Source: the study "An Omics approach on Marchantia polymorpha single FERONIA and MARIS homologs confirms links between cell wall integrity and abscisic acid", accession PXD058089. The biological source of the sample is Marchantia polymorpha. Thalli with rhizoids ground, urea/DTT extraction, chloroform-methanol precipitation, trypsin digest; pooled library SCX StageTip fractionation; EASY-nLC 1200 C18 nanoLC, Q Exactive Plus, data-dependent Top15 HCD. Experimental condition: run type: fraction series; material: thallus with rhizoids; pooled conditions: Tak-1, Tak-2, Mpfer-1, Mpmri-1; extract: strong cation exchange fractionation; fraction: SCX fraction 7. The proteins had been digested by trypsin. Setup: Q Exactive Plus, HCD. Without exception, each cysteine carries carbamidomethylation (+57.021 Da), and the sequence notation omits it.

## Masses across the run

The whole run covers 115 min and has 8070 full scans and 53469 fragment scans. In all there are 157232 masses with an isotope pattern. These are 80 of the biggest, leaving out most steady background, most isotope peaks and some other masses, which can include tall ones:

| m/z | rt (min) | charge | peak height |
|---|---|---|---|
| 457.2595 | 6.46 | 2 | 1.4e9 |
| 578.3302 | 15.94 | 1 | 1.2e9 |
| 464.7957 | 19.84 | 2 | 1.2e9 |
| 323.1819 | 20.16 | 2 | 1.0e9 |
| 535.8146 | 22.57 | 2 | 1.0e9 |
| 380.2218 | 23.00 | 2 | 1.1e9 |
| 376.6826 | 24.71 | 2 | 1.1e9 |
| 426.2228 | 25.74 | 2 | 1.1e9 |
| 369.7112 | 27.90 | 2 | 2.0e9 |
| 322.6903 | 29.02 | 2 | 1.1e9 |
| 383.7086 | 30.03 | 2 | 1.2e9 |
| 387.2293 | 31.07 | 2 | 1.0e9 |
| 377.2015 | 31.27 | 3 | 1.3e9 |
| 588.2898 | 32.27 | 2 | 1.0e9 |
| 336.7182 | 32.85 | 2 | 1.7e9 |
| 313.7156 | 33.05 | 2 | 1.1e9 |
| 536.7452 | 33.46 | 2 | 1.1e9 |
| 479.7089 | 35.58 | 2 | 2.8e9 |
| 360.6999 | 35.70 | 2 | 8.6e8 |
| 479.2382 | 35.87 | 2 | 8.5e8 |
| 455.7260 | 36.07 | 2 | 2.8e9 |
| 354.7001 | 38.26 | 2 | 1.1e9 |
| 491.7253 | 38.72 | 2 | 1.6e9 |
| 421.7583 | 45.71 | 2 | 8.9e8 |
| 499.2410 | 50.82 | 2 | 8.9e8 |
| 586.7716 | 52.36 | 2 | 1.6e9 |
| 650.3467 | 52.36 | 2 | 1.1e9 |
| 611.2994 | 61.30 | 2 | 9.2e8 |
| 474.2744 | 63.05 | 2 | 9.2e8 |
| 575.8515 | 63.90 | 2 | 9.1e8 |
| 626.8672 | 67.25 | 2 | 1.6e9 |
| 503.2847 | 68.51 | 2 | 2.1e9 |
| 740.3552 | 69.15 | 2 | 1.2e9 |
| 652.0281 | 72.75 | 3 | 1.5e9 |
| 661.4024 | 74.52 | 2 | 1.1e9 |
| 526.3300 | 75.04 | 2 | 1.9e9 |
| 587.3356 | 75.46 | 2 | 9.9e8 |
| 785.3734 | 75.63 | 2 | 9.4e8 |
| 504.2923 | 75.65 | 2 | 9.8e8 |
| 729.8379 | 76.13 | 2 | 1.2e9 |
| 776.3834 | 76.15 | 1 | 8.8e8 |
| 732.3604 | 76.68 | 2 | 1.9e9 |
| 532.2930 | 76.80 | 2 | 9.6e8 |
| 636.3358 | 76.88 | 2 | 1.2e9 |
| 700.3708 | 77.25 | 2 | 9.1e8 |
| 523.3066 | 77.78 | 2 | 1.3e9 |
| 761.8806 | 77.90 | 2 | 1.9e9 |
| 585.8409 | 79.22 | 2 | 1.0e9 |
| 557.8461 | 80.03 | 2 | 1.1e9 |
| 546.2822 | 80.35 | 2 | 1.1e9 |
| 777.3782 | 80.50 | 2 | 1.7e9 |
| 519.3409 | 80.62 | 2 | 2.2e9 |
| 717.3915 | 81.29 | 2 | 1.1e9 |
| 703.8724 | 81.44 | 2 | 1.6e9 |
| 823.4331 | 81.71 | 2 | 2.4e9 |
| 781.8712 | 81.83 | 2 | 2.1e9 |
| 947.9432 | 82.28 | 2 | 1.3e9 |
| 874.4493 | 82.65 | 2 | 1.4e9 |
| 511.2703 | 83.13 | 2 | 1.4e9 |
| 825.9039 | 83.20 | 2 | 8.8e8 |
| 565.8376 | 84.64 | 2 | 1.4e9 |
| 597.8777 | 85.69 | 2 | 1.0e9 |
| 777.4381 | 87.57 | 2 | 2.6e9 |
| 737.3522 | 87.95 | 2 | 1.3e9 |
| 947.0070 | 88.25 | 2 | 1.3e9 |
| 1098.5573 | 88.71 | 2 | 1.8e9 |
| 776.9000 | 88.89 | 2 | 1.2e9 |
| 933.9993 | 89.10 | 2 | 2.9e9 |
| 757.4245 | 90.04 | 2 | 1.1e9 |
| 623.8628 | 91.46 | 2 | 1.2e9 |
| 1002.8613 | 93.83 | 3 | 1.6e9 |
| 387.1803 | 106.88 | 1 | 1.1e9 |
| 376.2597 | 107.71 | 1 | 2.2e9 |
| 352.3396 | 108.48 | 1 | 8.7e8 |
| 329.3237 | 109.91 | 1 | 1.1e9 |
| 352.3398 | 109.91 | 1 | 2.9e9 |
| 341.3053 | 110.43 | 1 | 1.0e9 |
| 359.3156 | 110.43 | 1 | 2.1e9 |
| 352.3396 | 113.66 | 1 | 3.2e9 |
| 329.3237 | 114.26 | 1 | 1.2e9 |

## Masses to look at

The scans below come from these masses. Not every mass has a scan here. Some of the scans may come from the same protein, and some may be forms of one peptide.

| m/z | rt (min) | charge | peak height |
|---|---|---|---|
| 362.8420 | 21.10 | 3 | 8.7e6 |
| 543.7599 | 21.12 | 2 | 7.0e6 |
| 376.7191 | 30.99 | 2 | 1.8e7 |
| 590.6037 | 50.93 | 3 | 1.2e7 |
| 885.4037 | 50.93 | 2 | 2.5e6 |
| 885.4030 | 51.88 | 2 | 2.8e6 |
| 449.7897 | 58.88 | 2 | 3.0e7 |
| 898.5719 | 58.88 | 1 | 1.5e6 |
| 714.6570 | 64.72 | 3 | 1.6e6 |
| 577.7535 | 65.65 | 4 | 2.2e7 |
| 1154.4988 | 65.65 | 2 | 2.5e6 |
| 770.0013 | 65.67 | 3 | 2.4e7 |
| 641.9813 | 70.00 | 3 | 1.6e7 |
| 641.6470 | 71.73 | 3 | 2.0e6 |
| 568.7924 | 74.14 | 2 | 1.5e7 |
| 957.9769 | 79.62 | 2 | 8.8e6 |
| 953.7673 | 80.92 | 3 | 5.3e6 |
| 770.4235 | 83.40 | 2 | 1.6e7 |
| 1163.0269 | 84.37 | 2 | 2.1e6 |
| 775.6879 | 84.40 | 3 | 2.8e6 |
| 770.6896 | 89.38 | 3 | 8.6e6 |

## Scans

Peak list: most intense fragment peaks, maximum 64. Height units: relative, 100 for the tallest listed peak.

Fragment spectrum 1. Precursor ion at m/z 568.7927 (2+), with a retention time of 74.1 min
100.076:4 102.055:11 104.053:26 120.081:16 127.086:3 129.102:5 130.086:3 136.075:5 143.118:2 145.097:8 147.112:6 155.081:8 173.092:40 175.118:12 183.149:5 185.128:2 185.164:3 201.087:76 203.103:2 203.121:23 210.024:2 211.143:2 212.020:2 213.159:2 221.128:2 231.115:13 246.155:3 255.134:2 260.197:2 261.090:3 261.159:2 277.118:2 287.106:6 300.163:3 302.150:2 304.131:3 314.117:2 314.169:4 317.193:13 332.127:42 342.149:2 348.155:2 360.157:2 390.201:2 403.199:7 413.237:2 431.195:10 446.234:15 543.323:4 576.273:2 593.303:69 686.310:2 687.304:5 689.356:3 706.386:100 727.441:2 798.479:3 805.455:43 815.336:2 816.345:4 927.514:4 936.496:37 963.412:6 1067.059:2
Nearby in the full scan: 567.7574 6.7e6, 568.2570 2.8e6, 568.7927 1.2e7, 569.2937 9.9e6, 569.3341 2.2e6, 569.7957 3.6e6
Candidate sequences:
- AEMVIFEAAR	high, 99%
Annotated peaks: [(175.12, "y1"), (246.16, "y2"), (317.19, "y3"), (446.23, "y4"), (593.30, "y5"), (706.39, "y6"), (805.46, "y7"), (936.50, "y8"), (201.09, "b2"), (332.13, "b3"), (431.20, "b4"), (300.16, "y3-NH3"), (576.27, "y5-NH3"), (689.36, "y6-NH3"), (314.12, "b3-H2O"), (173.09, "a2"), (304.13, "a3"), (403.20, "a4"), (185.16, "int. VI-CO"), (203.12, "int. MV-CO"), (213.16, "int. VI"), (231.12, "int. MV"), (261.09, "int. EM"), (261.16, "int. IF"), (277.12, "int. FE"), (342.15, "int. EMV-H2O"), (348.16, "int. FEA"), (360.16, "int. EMV"), (390.20, "int. IFE"), (102.06, "imm E"), (104.05, "imm M"), (120.08, "imm F")]

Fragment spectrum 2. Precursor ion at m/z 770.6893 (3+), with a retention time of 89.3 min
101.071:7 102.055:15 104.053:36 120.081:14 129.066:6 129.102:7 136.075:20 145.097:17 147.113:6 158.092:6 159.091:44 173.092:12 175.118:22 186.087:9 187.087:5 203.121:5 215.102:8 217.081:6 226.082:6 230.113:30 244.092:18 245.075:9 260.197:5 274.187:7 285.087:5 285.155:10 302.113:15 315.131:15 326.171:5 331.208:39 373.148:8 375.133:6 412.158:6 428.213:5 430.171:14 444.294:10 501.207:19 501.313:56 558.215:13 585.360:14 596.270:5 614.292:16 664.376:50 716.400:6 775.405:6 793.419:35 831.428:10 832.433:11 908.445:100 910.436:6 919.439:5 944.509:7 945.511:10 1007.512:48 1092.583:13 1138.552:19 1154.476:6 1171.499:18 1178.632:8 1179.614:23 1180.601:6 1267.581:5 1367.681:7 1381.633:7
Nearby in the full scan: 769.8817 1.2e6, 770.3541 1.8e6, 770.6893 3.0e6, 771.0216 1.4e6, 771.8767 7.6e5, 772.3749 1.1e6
Candidate sequences:
- GAWDAINAENEMVDEYGIGVR picked at isotope +1	fairly high, 95%
Annotated peaks: [(175.12, "y1"), (274.19, "y2"), (331.21, "y3"), (444.29, "y4"), (501.31, "y5"), (664.38, "y6"), (793.42, "y7"), (908.45, "y8"), (1007.51, "y9"), (1138.55, "y10"), (1381.63, "y12"), (129.07, "b2"), (430.17, "b4"), (501.21, "b5"), (614.29, "b6"), (1171.50, "b11"), (158.09, "y1-NH3"), (775.41, "y7-H2O"), (412.16, "b4-H2O"), (1154.48, "b11-NH3"), (101.07, "a2"), (186.09, "int. NA"), (215.10, "int. VD"), (217.08, "int. DE-CO"), (226.08, "int. EN-H2O"), (244.09, "int. EN"), (245.08, "int. DE"), (302.11, "int. WD"), (315.13, "int. NAE"), (373.15, "int. AWD"), (375.13, "int. NEM"), (428.21, "int. INAE"), (102.06, "imm E"), (104.05, "imm M"), (136.08, "imm Y"), (159.09, "imm W")]

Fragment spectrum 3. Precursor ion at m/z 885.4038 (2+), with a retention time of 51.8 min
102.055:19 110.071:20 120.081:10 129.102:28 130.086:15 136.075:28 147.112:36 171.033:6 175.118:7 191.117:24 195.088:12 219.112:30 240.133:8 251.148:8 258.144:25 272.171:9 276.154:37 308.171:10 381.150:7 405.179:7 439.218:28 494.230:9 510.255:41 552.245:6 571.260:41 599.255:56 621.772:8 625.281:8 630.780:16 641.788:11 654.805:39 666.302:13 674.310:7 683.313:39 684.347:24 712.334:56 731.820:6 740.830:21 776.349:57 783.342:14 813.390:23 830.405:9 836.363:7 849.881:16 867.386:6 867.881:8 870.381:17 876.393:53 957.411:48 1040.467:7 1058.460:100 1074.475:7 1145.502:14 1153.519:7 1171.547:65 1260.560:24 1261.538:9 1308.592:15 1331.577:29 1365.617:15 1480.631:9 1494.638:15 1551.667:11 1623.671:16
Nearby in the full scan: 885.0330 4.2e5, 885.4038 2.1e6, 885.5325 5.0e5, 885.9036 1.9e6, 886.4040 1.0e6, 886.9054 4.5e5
Candidate sequences:
- AFAN(deam)GHLTSSASDAYEK	high, 99%
Annotated peaks: [(147.11, "y1"), (276.15, "y2"), (439.22, "y3"), (510.26, "y4"), (625.28, "y5"), (783.34, "y7"), (870.38, "y8"), (957.41, "y9"), (1058.46, "y10"), (1171.55, "y11"), (1308.59, "y12"), (654.81, "y12++"), (1365.62, "y13"), (683.31, "y13++"), (1480.63, "y14"), (740.83, "y14++"), (1551.67, "y15"), (776.35, "y15++"), (849.88, "y16++"), (219.11, "b2"), (405.18, "b4"), (599.26, "b6"), (712.33, "b7"), (813.39, "b8"), (494.23, "b10++"), (1145.50, "b12"), (1260.56, "b13"), (630.78, "b13++"), (1331.58, "b14"), (666.30, "b14++"), (1494.64, "b15"), (1623.67, "b16"), (129.10, "y1-H2O"), (130.09, "y1-NH3"), (258.14, "y2-H2O"), (1153.52, "y11-H2O"), (674.31, "y13-H2O++"), (731.82, "y14-H2O++"), (1040.47, "b11-H2O"), (621.77, "b13-H2O++"), (191.12, "a2"), (571.26, "a6"), (684.35, "a7"), (876.39, "p-H2O++"), (195.09, "int. GH"), (251.15, "int. HL"), (308.17, "int. GHL"), (381.15, "int. AN(deam)GH"), (102.06, "imm E"), (110.07, "imm H"), (120.08, "imm F"), (136.08, "imm Y")]

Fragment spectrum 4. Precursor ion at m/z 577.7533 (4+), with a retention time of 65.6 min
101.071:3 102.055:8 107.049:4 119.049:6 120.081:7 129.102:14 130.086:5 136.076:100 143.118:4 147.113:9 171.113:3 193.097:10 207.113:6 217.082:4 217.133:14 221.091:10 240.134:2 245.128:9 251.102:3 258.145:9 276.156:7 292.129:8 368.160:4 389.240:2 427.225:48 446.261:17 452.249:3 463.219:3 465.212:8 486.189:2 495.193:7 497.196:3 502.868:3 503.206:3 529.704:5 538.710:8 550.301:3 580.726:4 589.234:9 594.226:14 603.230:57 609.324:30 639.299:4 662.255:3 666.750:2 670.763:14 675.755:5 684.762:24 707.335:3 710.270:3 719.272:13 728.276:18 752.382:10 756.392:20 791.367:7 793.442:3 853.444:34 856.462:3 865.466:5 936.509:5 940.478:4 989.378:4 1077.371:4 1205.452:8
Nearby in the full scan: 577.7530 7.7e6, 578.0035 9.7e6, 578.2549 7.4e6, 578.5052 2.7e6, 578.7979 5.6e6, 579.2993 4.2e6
Candidate sequences:
- KDDDREDDSEYSPFYGIEK	high, 99%
Annotated peaks: [(147.11, "y1"), (276.16, "y2"), (389.24, "y3"), (446.26, "y4"), (609.32, "y5"), (756.39, "y6"), (853.44, "y7"), (427.23, "y7++"), (940.48, "y8"), (989.38, "b8"), (495.19, "b8++"), (538.71, "b9++"), (1205.45, "b10"), (603.23, "b10++"), (684.76, "b11++"), (728.28, "b12++"), (129.10, "y1-H2O"), (130.09, "y1-NH3"), (258.15, "y2-H2O"), (486.19, "b8-H2O++"), (529.70, "b9-H2O++"), (594.23, "b10-H2O++"), (675.76, "b11-H2O++"), (719.27, "b12-H2O++"), (143.12, "int. GI-CO"), (171.11, "int. GI"), (193.10, "int. YG-CO"), (217.08, "int. SE"), (217.13, "int. PF-CO"), (221.09, "int. YG"), (245.13, "int. PF"), (251.10, "int. YS"), (368.16, "int. FYG"), (463.22, "int. YGIE"), (465.21, "int. PFYG"), (707.34, "int. PFYGIE"), (102.06, "imm E"), (120.08, "imm F"), (136.08, "imm Y")]

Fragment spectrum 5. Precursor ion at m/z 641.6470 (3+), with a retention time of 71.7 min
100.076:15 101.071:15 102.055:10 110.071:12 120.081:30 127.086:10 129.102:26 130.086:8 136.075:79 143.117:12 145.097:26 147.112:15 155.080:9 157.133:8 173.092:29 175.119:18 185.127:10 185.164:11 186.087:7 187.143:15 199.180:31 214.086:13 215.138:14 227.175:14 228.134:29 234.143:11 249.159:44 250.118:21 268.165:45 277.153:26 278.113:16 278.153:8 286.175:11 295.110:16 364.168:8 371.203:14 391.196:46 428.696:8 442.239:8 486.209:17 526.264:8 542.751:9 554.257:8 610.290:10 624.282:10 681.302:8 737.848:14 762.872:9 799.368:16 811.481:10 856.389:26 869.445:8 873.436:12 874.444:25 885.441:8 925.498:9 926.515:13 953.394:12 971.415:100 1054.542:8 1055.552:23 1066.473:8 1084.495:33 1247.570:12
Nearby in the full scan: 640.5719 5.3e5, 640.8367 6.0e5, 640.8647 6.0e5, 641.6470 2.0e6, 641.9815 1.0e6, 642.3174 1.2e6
Candidate sequences:
- ATLYLNYLN(deam)GGGNEAHSK	high, 99%
Annotated peaks: [(147.11, "y1"), (234.14, "y2"), (371.20, "y3"), (442.24, "y4"), (799.37, "y8"), (856.39, "y9"), (428.70, "y9++"), (971.42, "y10"), (486.21, "y10++"), (1084.50, "y11"), (542.75, "y11++"), (1247.57, "y12"), (624.28, "y12++"), (681.30, "y13++"), (737.85, "y14++"), (173.09, "b2"), (286.18, "b3"), (129.10, "y1-H2O"), (130.09, "y1-NH3"), (554.26, "y5-NH3"), (953.39, "y10-H2O"), (1066.47, "y11-H2O"), (155.08, "b2-H2O"), (268.17, "b3-H2O"), (145.10, "a2"), (187.14, "int. TL-CO"), (215.14, "int. TL"), (228.13, "int. LN"), (249.16, "int. LY-CO"), (250.12, "int. NY-CO"), (277.15, "int. LY"), (278.11, "int. NY"), (391.20, "int. YLN"), (102.06, "imm E"), (110.07, "imm H"), (136.08, "imm Y")]

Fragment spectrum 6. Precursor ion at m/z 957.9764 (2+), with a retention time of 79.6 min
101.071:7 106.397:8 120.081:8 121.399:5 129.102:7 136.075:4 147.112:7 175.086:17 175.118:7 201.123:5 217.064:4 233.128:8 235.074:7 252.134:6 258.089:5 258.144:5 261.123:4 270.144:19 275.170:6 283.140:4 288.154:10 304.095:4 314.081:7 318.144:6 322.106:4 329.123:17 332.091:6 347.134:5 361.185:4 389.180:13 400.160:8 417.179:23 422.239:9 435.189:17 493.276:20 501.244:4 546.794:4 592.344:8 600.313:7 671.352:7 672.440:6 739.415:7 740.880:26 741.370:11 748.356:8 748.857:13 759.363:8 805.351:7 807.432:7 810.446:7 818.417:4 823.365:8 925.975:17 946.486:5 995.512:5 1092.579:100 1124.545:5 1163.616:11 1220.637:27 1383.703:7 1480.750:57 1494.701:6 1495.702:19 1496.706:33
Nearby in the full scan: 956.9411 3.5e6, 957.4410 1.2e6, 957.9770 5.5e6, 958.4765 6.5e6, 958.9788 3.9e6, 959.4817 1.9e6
Candidate sequences:
- LSSM(ox)PYGAPGQAFVAFQK	high, 99%
Annotated peaks: [(147.11, "y1"), (275.17, "y2"), (422.24, "y3"), (493.28, "y4"), (592.34, "y5"), (739.42, "y6"), (810.45, "y7"), (1092.58, "y10"), (546.79, "y10++"), (1163.62, "y11"), (1220.64, "y12"), (1383.70, "y13"), (1480.75, "y14"), (740.88, "y14++"), (201.12, "b2"), (288.15, "b3"), (435.19, "b4"), (823.37, "b8"), (129.10, "y1-H2O"), (258.14, "y2-NH3"), (270.14, "b3-H2O"), (417.18, "b4-H2O"), (759.36, "b8-CH4SO"), (805.35, "b8-H2O"), (925.98, "p-CH4SO++"), (217.06, "int. SM(ox)-H2O"), (233.13, "int. PY-CO"), (235.07, "int. SM(ox)"), (261.12, "int. PY"), (283.14, "int. PGQ"), (304.10, "int. SSM(ox)-H2O"), (318.14, "int. PYG"), (322.11, "int. SSM(ox)"), (389.18, "int. PYGA"), (501.24, "int. PGQAF"), (600.31, "int. PGQAFV"), (101.07, "imm Q"), (120.08, "imm F"), (136.08, "imm Y")]

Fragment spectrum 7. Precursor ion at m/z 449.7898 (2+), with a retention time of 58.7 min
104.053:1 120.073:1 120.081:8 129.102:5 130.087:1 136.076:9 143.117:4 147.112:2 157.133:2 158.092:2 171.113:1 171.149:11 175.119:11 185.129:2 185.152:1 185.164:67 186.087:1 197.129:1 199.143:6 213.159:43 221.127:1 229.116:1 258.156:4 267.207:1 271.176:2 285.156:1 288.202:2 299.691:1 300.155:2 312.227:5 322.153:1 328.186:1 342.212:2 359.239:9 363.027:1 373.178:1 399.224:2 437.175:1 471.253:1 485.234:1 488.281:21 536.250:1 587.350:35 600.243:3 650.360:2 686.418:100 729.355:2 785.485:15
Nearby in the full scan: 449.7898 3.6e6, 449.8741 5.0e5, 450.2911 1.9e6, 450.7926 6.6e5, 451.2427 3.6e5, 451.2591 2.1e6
Candidate sequences:
- IVVVEAIR	high, 99%
Annotated peaks: [(175.12, "y1"), (288.20, "y2"), (359.24, "y3"), (488.28, "y4"), (587.35, "y5"), (686.42, "y6"), (785.49, "y7"), (213.16, "b2"), (312.23, "b3"), (158.09, "y1-NH3"), (271.18, "y2-NH3"), (342.21, "y3-NH3"), (471.25, "y4-NH3"), (185.16, "a2"), (157.13, "int. AI-CO"), (171.15, "int. VV-CO"), (185.13, "int. AI"), (199.14, "int. VV"), (229.12, "int. VE"), (300.16, "int. VEA"), (328.19, "int. VVE"), (399.22, "int. VVEA")]

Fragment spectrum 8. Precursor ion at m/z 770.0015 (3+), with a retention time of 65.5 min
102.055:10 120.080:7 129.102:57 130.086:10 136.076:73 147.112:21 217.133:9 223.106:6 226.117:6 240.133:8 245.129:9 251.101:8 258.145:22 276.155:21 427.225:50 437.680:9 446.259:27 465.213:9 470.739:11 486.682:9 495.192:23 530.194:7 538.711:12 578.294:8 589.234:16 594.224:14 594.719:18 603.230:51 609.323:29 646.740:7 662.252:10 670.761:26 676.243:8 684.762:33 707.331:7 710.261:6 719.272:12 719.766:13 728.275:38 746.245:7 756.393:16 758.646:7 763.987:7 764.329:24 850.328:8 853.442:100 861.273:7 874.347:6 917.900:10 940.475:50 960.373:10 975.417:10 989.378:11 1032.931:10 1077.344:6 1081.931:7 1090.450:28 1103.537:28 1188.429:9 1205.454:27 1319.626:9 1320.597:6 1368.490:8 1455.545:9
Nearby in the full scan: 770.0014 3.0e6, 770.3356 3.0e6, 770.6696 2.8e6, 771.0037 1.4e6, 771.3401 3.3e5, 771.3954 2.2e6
The same neutral mass as scan 4, in a different charge state and at about the same time. The peaks in common include that scan's y1, y2, y4, y5, y6, y7, y7++ and y8.
Candidate sequences:
- KDDDREDDSEYSPFYGIEK	high, 99%
Annotated peaks: [(147.11, "y1"), (276.16, "y2"), (446.26, "y4"), (609.32, "y5"), (756.39, "y6"), (853.44, "y7"), (427.23, "y7++"), (940.48, "y8"), (470.74, "y8++"), (1103.54, "y9"), (1319.63, "y11"), (917.90, "y15++"), (975.42, "y16++"), (1032.93, "y17++"), (1090.45, "y18++"), (874.35, "b7"), (437.68, "b7++"), (989.38, "b8"), (495.19, "b8++"), (538.71, "b9++"), (1205.45, "b10"), (603.23, "b10++"), (684.76, "b11++"), (1455.55, "b12"), (728.28, "b12++"), (850.33, "b14++"), (960.37, "b16++"), (129.10, "y1-H2O"), (130.09, "y1-NH3"), (258.15, "y2-H2O"), (1081.93, "y18-NH3++"), (226.12, "b2-H2O"), (486.68, "b8-NH3++"), (530.19, "b9-NH3++"), (1188.43, "b10-NH3"), (594.22, "b10-H2O++"), (594.72, "b10-NH3++"), (676.24, "b11-NH3++"), (719.27, "b12-H2O++"), (719.77, "b12-NH3++"), (763.99, "p-H2O+++"), (764.33, "p-NH3+++"), (217.13, "int. PF-CO"), (223.11, "int. YS-CO"), (245.13, "int. PF"), (251.10, "int. YS"), (465.21, "int. PFYG"), (578.29, "int. PFYGI"), (102.06, "imm E"), (120.08, "imm F"), (136.08, "imm Y")]

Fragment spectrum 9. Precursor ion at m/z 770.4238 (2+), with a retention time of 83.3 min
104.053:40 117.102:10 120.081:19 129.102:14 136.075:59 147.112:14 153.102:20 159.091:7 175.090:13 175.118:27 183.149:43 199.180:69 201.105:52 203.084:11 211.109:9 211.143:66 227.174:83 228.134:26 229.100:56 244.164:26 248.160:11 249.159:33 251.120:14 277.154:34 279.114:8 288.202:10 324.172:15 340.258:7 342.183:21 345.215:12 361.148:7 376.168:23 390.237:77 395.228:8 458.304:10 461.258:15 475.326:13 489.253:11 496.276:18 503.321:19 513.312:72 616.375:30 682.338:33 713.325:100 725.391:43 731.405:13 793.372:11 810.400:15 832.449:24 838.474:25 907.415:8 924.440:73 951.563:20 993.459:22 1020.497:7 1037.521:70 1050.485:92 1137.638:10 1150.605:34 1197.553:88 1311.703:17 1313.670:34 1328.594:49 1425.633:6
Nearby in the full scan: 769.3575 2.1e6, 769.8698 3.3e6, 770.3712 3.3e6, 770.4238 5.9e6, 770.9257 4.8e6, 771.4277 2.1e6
Candidate sequences:
- LLYLLNQGETFTK	high, 99%
Annotated peaks: [(147.11, "y1"), (248.16, "y2"), (395.23, "y3"), (496.28, "y4"), (682.34, "y6"), (810.40, "y7"), (924.44, "y8"), (1037.52, "y9"), (1150.61, "y10"), (1313.67, "y11"), (227.17, "b2"), (390.24, "b3"), (503.32, "b4"), (129.10, "y1-H2O"), (793.37, "y7-NH3"), (907.42, "y8-NH3"), (1020.50, "y9-NH3"), (199.18, "a2"), (475.33, "a4"), (120.08, "imm F"), (136.08, "imm Y")]

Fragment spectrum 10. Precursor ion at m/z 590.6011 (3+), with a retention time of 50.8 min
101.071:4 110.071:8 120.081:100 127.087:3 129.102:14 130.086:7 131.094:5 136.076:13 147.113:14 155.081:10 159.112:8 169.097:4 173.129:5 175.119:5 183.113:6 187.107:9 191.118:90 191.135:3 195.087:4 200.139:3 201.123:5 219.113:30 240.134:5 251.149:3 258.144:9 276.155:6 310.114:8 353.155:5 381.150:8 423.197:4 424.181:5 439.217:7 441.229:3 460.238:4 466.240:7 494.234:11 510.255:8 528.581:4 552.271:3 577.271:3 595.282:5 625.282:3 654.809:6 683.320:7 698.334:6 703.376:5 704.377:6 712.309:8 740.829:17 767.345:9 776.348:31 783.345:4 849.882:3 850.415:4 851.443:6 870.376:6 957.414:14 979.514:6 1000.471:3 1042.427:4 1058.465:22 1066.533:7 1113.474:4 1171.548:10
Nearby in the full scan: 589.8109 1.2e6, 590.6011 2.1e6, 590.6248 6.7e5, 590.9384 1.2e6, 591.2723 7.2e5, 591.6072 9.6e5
Same neutral mass as scan 3, at another charge. The peaks in common include that scan's y9, y10, y11, y12++, y13++, y14++, y15++ and y16++.
Candidate sequences:
- AFAN(deam)GHLTSSASDAYEK	fairly high, 90%
Annotated peaks: [(147.11, "y1"), (276.16, "y2"), (439.22, "y3"), (510.26, "y4"), (625.28, "y5"), (712.31, "y6"), (783.35, "y7"), (870.38, "y8"), (957.41, "y9"), (1058.47, "y10"), (1171.55, "y11"), (654.81, "y12++"), (683.32, "y13++"), (740.83, "y14++"), (776.35, "y15++"), (849.88, "y16++"), (219.11, "b2"), (494.23, "b10++"), (129.10, "y1-H2O"), (130.09, "y1-NH3"), (258.14, "y2-H2O"), (577.27, "y11-H2O++"), (767.35, "y15-H2O++"), (191.12, "a2"), (195.09, "int. GH"), (251.15, "int. HL"), (310.11, "int. N(deam)GH"), (381.15, "int. AN(deam)GH"), (423.20, "int. N(deam)GHL"), (110.07, "imm H"), (120.08, "imm F"), (136.08, "imm Y")]

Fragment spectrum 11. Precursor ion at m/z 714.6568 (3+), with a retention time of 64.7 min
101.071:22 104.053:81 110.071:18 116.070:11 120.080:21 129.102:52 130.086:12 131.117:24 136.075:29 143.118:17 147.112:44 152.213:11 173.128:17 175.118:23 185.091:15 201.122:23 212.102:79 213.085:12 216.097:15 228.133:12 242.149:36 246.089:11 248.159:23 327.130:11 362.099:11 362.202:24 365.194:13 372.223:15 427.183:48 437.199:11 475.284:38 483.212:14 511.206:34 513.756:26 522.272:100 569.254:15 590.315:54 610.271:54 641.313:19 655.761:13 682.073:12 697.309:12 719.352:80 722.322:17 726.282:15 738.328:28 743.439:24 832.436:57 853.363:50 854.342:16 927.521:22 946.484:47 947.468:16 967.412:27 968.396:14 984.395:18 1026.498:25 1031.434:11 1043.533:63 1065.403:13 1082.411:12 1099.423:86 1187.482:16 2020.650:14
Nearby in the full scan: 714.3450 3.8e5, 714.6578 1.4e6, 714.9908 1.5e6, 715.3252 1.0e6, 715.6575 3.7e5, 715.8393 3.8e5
Candidate sequences:
- MNQHVQDMDPNLEDLNTK	high, 99%
Annotated peaks: [(147.11, "y1"), (248.16, "y2"), (362.20, "y3"), (475.28, "y4"), (590.32, "y5"), (719.35, "y6"), (832.44, "y7"), (946.48, "y8"), (1043.53, "y9"), (522.27, "y9++"), (246.09, "b2"), (511.21, "b4"), (610.27, "b5"), (738.33, "b6"), (853.36, "b7"), (427.18, "b7++"), (984.40, "b8"), (1099.42, "b9"), (655.76, "b11++"), (129.10, "y1-H2O"), (130.09, "y1-NH3"), (116.07, "y2-NH3++"), (1026.50, "y9-NH3"), (513.76, "y9-NH3++"), (483.21, "a4"), (185.09, "int. DP-CO"), (212.10, "int. PN"), (213.09, "int. DP"), (216.10, "int. NT"), (228.13, "int. VQ"), (327.13, "int. DPN"), (362.10, "int. DMD"), (365.19, "int. QHV"), (569.25, "int. PNLED"), (101.07, "imm Q"), (104.05, "imm M"), (110.07, "imm H")]

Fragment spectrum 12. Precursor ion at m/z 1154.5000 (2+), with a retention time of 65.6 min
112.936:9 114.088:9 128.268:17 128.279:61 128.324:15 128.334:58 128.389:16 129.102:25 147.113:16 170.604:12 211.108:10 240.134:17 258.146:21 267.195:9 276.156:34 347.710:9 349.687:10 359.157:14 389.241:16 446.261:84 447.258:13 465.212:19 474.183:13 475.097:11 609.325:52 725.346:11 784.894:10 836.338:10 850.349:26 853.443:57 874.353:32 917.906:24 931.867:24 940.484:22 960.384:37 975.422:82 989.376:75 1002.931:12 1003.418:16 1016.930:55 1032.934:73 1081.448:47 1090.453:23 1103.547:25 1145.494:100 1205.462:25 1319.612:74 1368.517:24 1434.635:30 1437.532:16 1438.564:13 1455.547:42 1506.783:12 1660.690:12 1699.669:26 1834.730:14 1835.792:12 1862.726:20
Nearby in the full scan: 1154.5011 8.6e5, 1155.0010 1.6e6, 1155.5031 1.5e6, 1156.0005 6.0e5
The same neutral mass as scan 4, in a different charge state and at about the same time. Shared peaks include that scan's b10, y1, y2, y3, y4, y5, y7 and y8.
Candidate sequences:
- KDDDREDDSEYSPFYGIEK	high, 99%
Annotated peaks: [(147.11, "y1"), (276.16, "y2"), (389.24, "y3"), (446.26, "y4"), (609.33, "y5"), (853.44, "y7"), (940.48, "y8"), (1103.55, "y9"), (1319.61, "y11"), (1434.64, "y12"), (917.91, "y15++"), (975.42, "y16++"), (1032.93, "y17++"), (1090.45, "y18++"), (359.16, "b3"), (474.18, "b4"), (874.35, "b7"), (989.38, "b8"), (1205.46, "b10"), (1368.52, "b11"), (1455.55, "b12"), (1699.67, "b14"), (850.35, "b14++"), (1862.73, "b15"), (931.87, "b15++"), (960.38, "b16++"), (1016.93, "b17++"), (1081.45, "b18++"), (129.10, "y1-H2O"), (258.15, "y2-H2O"), (1660.69, "y14-H2O"), (1437.53, "b12-H2O"), (1834.73, "a15"), (1145.49, "p-H2O++"), (465.21, "int. PFYG")]

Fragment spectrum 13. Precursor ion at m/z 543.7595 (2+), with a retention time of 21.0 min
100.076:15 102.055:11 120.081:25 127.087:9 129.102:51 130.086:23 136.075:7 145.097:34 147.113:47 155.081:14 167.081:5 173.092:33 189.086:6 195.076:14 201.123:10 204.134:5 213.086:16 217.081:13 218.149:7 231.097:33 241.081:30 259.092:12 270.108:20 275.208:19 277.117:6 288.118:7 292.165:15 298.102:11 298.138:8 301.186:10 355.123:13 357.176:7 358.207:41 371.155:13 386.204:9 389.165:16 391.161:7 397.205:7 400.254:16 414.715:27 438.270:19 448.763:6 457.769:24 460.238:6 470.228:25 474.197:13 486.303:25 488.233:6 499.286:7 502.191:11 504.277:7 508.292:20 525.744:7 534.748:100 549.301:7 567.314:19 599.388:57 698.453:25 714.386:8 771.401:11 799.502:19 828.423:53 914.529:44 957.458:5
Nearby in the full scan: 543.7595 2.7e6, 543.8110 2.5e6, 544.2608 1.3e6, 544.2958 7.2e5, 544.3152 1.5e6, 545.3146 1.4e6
Candidate sequences:
- EEGGFEYKK	high, 99%
Annotated peaks: [(147.11, "y1"), (275.21, "y2"), (438.27, "y3"), (567.31, "y4"), (714.39, "y5"), (771.40, "y6"), (386.20, "y6++"), (828.42, "y7"), (414.72, "y7++"), (957.46, "y8"), (259.09, "b2"), (129.10, "y1-H2O"), (130.09, "y1-NH3"), (549.30, "y4-H2O"), (470.23, "y8-H2O++"), (241.08, "b2-H2O"), (298.10, "b3-H2O"), (355.12, "b4-H2O"), (502.19, "b5-H2O"), (102.06, "a1"), (231.10, "a2"), (288.12, "a3"), (534.75, "p-H2O++"), (277.12, "int. FE"), (292.17, "int. YK"), (391.16, "int. EGGF"), (120.08, "imm F"), (136.08, "imm Y")]
Probably mixed in: ATDTVIKGPGK (2+), giving b2 173.09, y2 204.13, y3 301.19, y4 358.21, b4 389.17, y5 486.30, b5 488.23, y6 599.39, y7 698.45, y8 799.50, y9 914.53

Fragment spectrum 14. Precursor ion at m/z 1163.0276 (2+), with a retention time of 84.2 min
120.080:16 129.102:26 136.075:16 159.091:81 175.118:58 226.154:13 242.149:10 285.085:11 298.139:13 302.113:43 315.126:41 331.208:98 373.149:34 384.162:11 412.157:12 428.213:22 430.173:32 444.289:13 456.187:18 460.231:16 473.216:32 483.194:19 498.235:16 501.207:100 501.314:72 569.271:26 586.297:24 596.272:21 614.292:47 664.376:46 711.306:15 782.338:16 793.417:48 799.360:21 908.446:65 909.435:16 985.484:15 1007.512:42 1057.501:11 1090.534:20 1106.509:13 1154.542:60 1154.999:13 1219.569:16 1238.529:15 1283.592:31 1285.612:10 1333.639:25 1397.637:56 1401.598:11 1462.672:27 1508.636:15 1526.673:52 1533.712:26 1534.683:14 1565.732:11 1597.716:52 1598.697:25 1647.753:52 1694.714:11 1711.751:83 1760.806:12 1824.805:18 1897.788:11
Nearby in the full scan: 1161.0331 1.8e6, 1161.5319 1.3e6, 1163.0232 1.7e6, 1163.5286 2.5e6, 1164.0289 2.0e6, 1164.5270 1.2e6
Candidate sequences:
- GAWDAINAENEM(ox)VDEYGIGVR	high, 99%
Annotated peaks: [(175.12, "y1"), (331.21, "y3"), (444.29, "y4"), (501.31, "y5"), (664.38, "y6"), (793.42, "y7"), (908.45, "y8"), (1007.51, "y9"), (1154.54, "y10"), (1283.59, "y11"), (1397.64, "y12"), (1526.67, "y13"), (1597.72, "y14"), (1711.75, "y15"), (430.17, "b4"), (501.21, "b5"), (614.29, "b6"), (1333.64, "y12-CH4SO"), (1462.67, "y13-CH4SO"), (1533.71, "y14-CH4SO"), (1647.75, "y15-CH4SO"), (1694.71, "y15-NH3"), (412.16, "b4-H2O"), (483.19, "b5-H2O"), (711.31, "b7-NH3"), (782.34, "b8-NH3"), (473.22, "a5"), (586.30, "a6"), (302.11, "int. WD"), (315.13, "int. NAE"), (373.15, "int. AWD"), (428.21, "int. INAE"), (136.08, "imm Y"), (159.09, "imm W")]

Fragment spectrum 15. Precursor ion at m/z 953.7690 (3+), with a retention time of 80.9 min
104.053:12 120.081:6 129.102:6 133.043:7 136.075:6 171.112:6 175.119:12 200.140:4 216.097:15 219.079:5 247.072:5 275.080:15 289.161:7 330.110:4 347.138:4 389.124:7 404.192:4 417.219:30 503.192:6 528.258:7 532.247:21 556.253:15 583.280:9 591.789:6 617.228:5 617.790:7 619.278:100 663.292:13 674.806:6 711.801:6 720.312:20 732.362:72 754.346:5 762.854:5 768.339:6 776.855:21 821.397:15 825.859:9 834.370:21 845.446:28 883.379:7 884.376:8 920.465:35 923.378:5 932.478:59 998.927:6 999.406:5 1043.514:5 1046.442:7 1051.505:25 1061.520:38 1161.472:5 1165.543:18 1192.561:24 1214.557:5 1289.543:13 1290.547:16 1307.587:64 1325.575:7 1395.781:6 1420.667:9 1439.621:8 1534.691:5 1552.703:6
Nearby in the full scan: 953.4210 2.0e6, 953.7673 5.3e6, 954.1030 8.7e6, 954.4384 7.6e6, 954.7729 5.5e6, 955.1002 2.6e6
Candidate sequences:
- VAM(ox)THPPAVMNCNIDMESLISDQNR	high, 99%
Annotated peaks: [(175.12, "y1"), (289.16, "y2"), (417.22, "y3"), (532.25, "y4"), (619.28, "y5"), (732.36, "y6"), (845.45, "y7"), (932.48, "y8"), (1061.52, "y9"), (1192.56, "y10"), (1307.59, "y11"), (1420.67, "y12"), (171.11, "b2"), (556.25, "b5"), (821.40, "b8"), (920.47, "b9"), (1051.51, "b10"), (1165.54, "b11"), (583.28, "b11++"), (1325.58, "b12"), (663.29, "b12++"), (1439.62, "b13"), (720.31, "b13++"), (1552.70, "b14"), (776.86, "b14++"), (834.37, "b15++"), (1043.51, "y9-H2O"), (711.80, "b13-NH3++"), (768.34, "b14-NH3++"), (825.86, "b15-NH3++"), (998.93, "b18-H2O++"), (999.41, "b18-NH3++"), (528.26, "a5"), (219.08, "int. AM(ox)"), (275.08, "int. NC"), (389.12, "int. NCN"), (503.19, "int. CNID"), (104.05, "imm M"), (133.04, "imm C(cam)")]

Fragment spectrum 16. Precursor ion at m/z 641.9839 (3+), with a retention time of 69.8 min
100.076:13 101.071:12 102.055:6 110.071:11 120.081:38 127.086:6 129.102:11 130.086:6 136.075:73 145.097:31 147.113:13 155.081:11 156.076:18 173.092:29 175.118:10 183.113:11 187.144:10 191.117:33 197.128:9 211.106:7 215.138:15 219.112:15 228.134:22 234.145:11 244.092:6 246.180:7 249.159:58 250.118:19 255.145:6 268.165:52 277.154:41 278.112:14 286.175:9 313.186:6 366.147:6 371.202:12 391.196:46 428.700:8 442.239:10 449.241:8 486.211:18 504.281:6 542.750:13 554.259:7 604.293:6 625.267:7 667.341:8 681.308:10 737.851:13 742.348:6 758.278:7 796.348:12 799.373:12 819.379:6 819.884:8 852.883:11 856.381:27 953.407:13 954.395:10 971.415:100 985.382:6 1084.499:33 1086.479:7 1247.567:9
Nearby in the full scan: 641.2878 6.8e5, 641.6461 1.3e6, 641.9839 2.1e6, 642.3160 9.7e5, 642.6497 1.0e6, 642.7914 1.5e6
Candidate sequences:
- ATLYLNYLN(deam)GGGNEAHSK picked at isotope +1	fairly high, 90%
Annotated peaks: [(147.11, "y1"), (234.15, "y2"), (371.20, "y3"), (442.24, "y4"), (742.35, "y7"), (799.37, "y8"), (856.38, "y9"), (428.70, "y9++"), (971.42, "y10"), (486.21, "y10++"), (1084.50, "y11"), (542.75, "y11++"), (1247.57, "y12"), (681.31, "y13++"), (737.85, "y14++"), (819.38, "y15++"), (173.09, "b2"), (286.18, "b3"), (449.24, "b4"), (129.10, "y1-H2O"), (130.09, "y1-NH3"), (554.26, "y5-NH3"), (953.41, "y10-H2O"), (954.40, "y10-NH3"), (155.08, "b2-H2O"), (268.17, "b3-H2O"), (145.10, "a2"), (187.14, "int. TL-CO"), (197.13, "int. TL-H2O"), (215.14, "int. TL"), (228.13, "int. LN"), (244.09, "int. NE"), (249.16, "int. LY-CO"), (250.12, "int. NY-CO"), (277.15, "int. LY"), (278.11, "int. NY"), (391.20, "int. YLN"), (504.28, "int. LYLN"), (102.06, "imm E"), (110.07, "imm H"), (136.08, "imm Y"), (819.88, "y15++ isotope")]

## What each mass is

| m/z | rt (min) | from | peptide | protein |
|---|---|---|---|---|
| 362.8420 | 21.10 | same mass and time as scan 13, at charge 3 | EEGGFEYKK | Coatomer subunit gamma (A0A176VDS9) |
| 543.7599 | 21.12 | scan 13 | EEGGFEYKK | Coatomer subunit gamma (A0A176VDS9) |
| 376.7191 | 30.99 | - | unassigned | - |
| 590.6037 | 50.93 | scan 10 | AFAN(deam)GHLTSSASDAYEK | Coatomer subunit gamma (A0A176VDS9) |
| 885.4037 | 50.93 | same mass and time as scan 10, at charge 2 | AFAN(deam)GHLTSSASDAYEK | Coatomer subunit gamma (A0A176VDS9) |
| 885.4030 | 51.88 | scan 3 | AFAN(deam)GHLTSSASDAYEK | Coatomer subunit gamma (A0A176VDS9) |
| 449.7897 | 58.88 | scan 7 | IVVVEAIR | Coatomer subunit gamma (A0A176VDS9) |
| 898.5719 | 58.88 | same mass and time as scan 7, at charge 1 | IVVVEAIR | Coatomer subunit gamma (A0A176VDS9) |
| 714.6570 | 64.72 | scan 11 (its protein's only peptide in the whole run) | MNQHVQDMDPNLEDLNTK | protein-S-isoprenylcysteine alpha-carbonyl methylesterase (A0A176WMP1) (rests on one peptide) |
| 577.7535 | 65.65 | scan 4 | KDDDREDDSEYSPFYGIEK | Coatomer subunit gamma (A0A176VDS9) |
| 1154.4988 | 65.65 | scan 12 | KDDDREDDSEYSPFYGIEK | Coatomer subunit gamma (A0A176VDS9) |
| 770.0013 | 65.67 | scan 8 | KDDDREDDSEYSPFYGIEK | Coatomer subunit gamma (A0A176VDS9) |
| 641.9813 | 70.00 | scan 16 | ATLYLNYLN(deam)GGGNEAHSK picked at isotope +1 | Coatomer subunit gamma (A0A176VDS9) |
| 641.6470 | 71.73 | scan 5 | ATLYLNYLN(deam)GGGNEAHSK | Coatomer subunit gamma (A0A176VDS9) |
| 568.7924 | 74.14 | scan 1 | AEMVIFEAAR | Coatomer subunit gamma (A0A176VDS9) |
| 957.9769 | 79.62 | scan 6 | LSSM(ox)PYGAPGQAFVAFQK | Coatomer subunit gamma (A0A176VDS9) |
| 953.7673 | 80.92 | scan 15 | VAM(ox)THPPAVMNCNIDMESLISDQNR | Coatomer subunit gamma (A0A176VDS9) |
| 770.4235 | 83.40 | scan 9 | LLYLLNQGETFTK | Coatomer subunit gamma (A0A176VDS9) |
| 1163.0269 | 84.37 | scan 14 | GAWDAINAENEM(ox)VDEYGIGVR | Coatomer subunit gamma (A0A176VDS9) |
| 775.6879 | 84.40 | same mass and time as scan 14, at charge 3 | GAWDAINAENEM(ox)VDEYGIGVR | Coatomer subunit gamma (A0A176VDS9) |
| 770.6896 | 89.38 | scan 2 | GAWDAINAENEMVDEYGIGVR picked at isotope +1 | Coatomer subunit gamma (A0A176VDS9) |

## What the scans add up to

- Scans 1, 2, 3, 4, 5, 6, 7, 8, 9, 10, 12, 13, 14, 15 and 16: 10 peptides of Coatomer subunit gamma (AXG93_2839s1150, A0A176VDS9). These scans cover residues 10-28, 55-67, 270-279, 321-345, 384-391, 414-422, 535-552, 613-629, 710-727 and 787-807 of its 891 residues.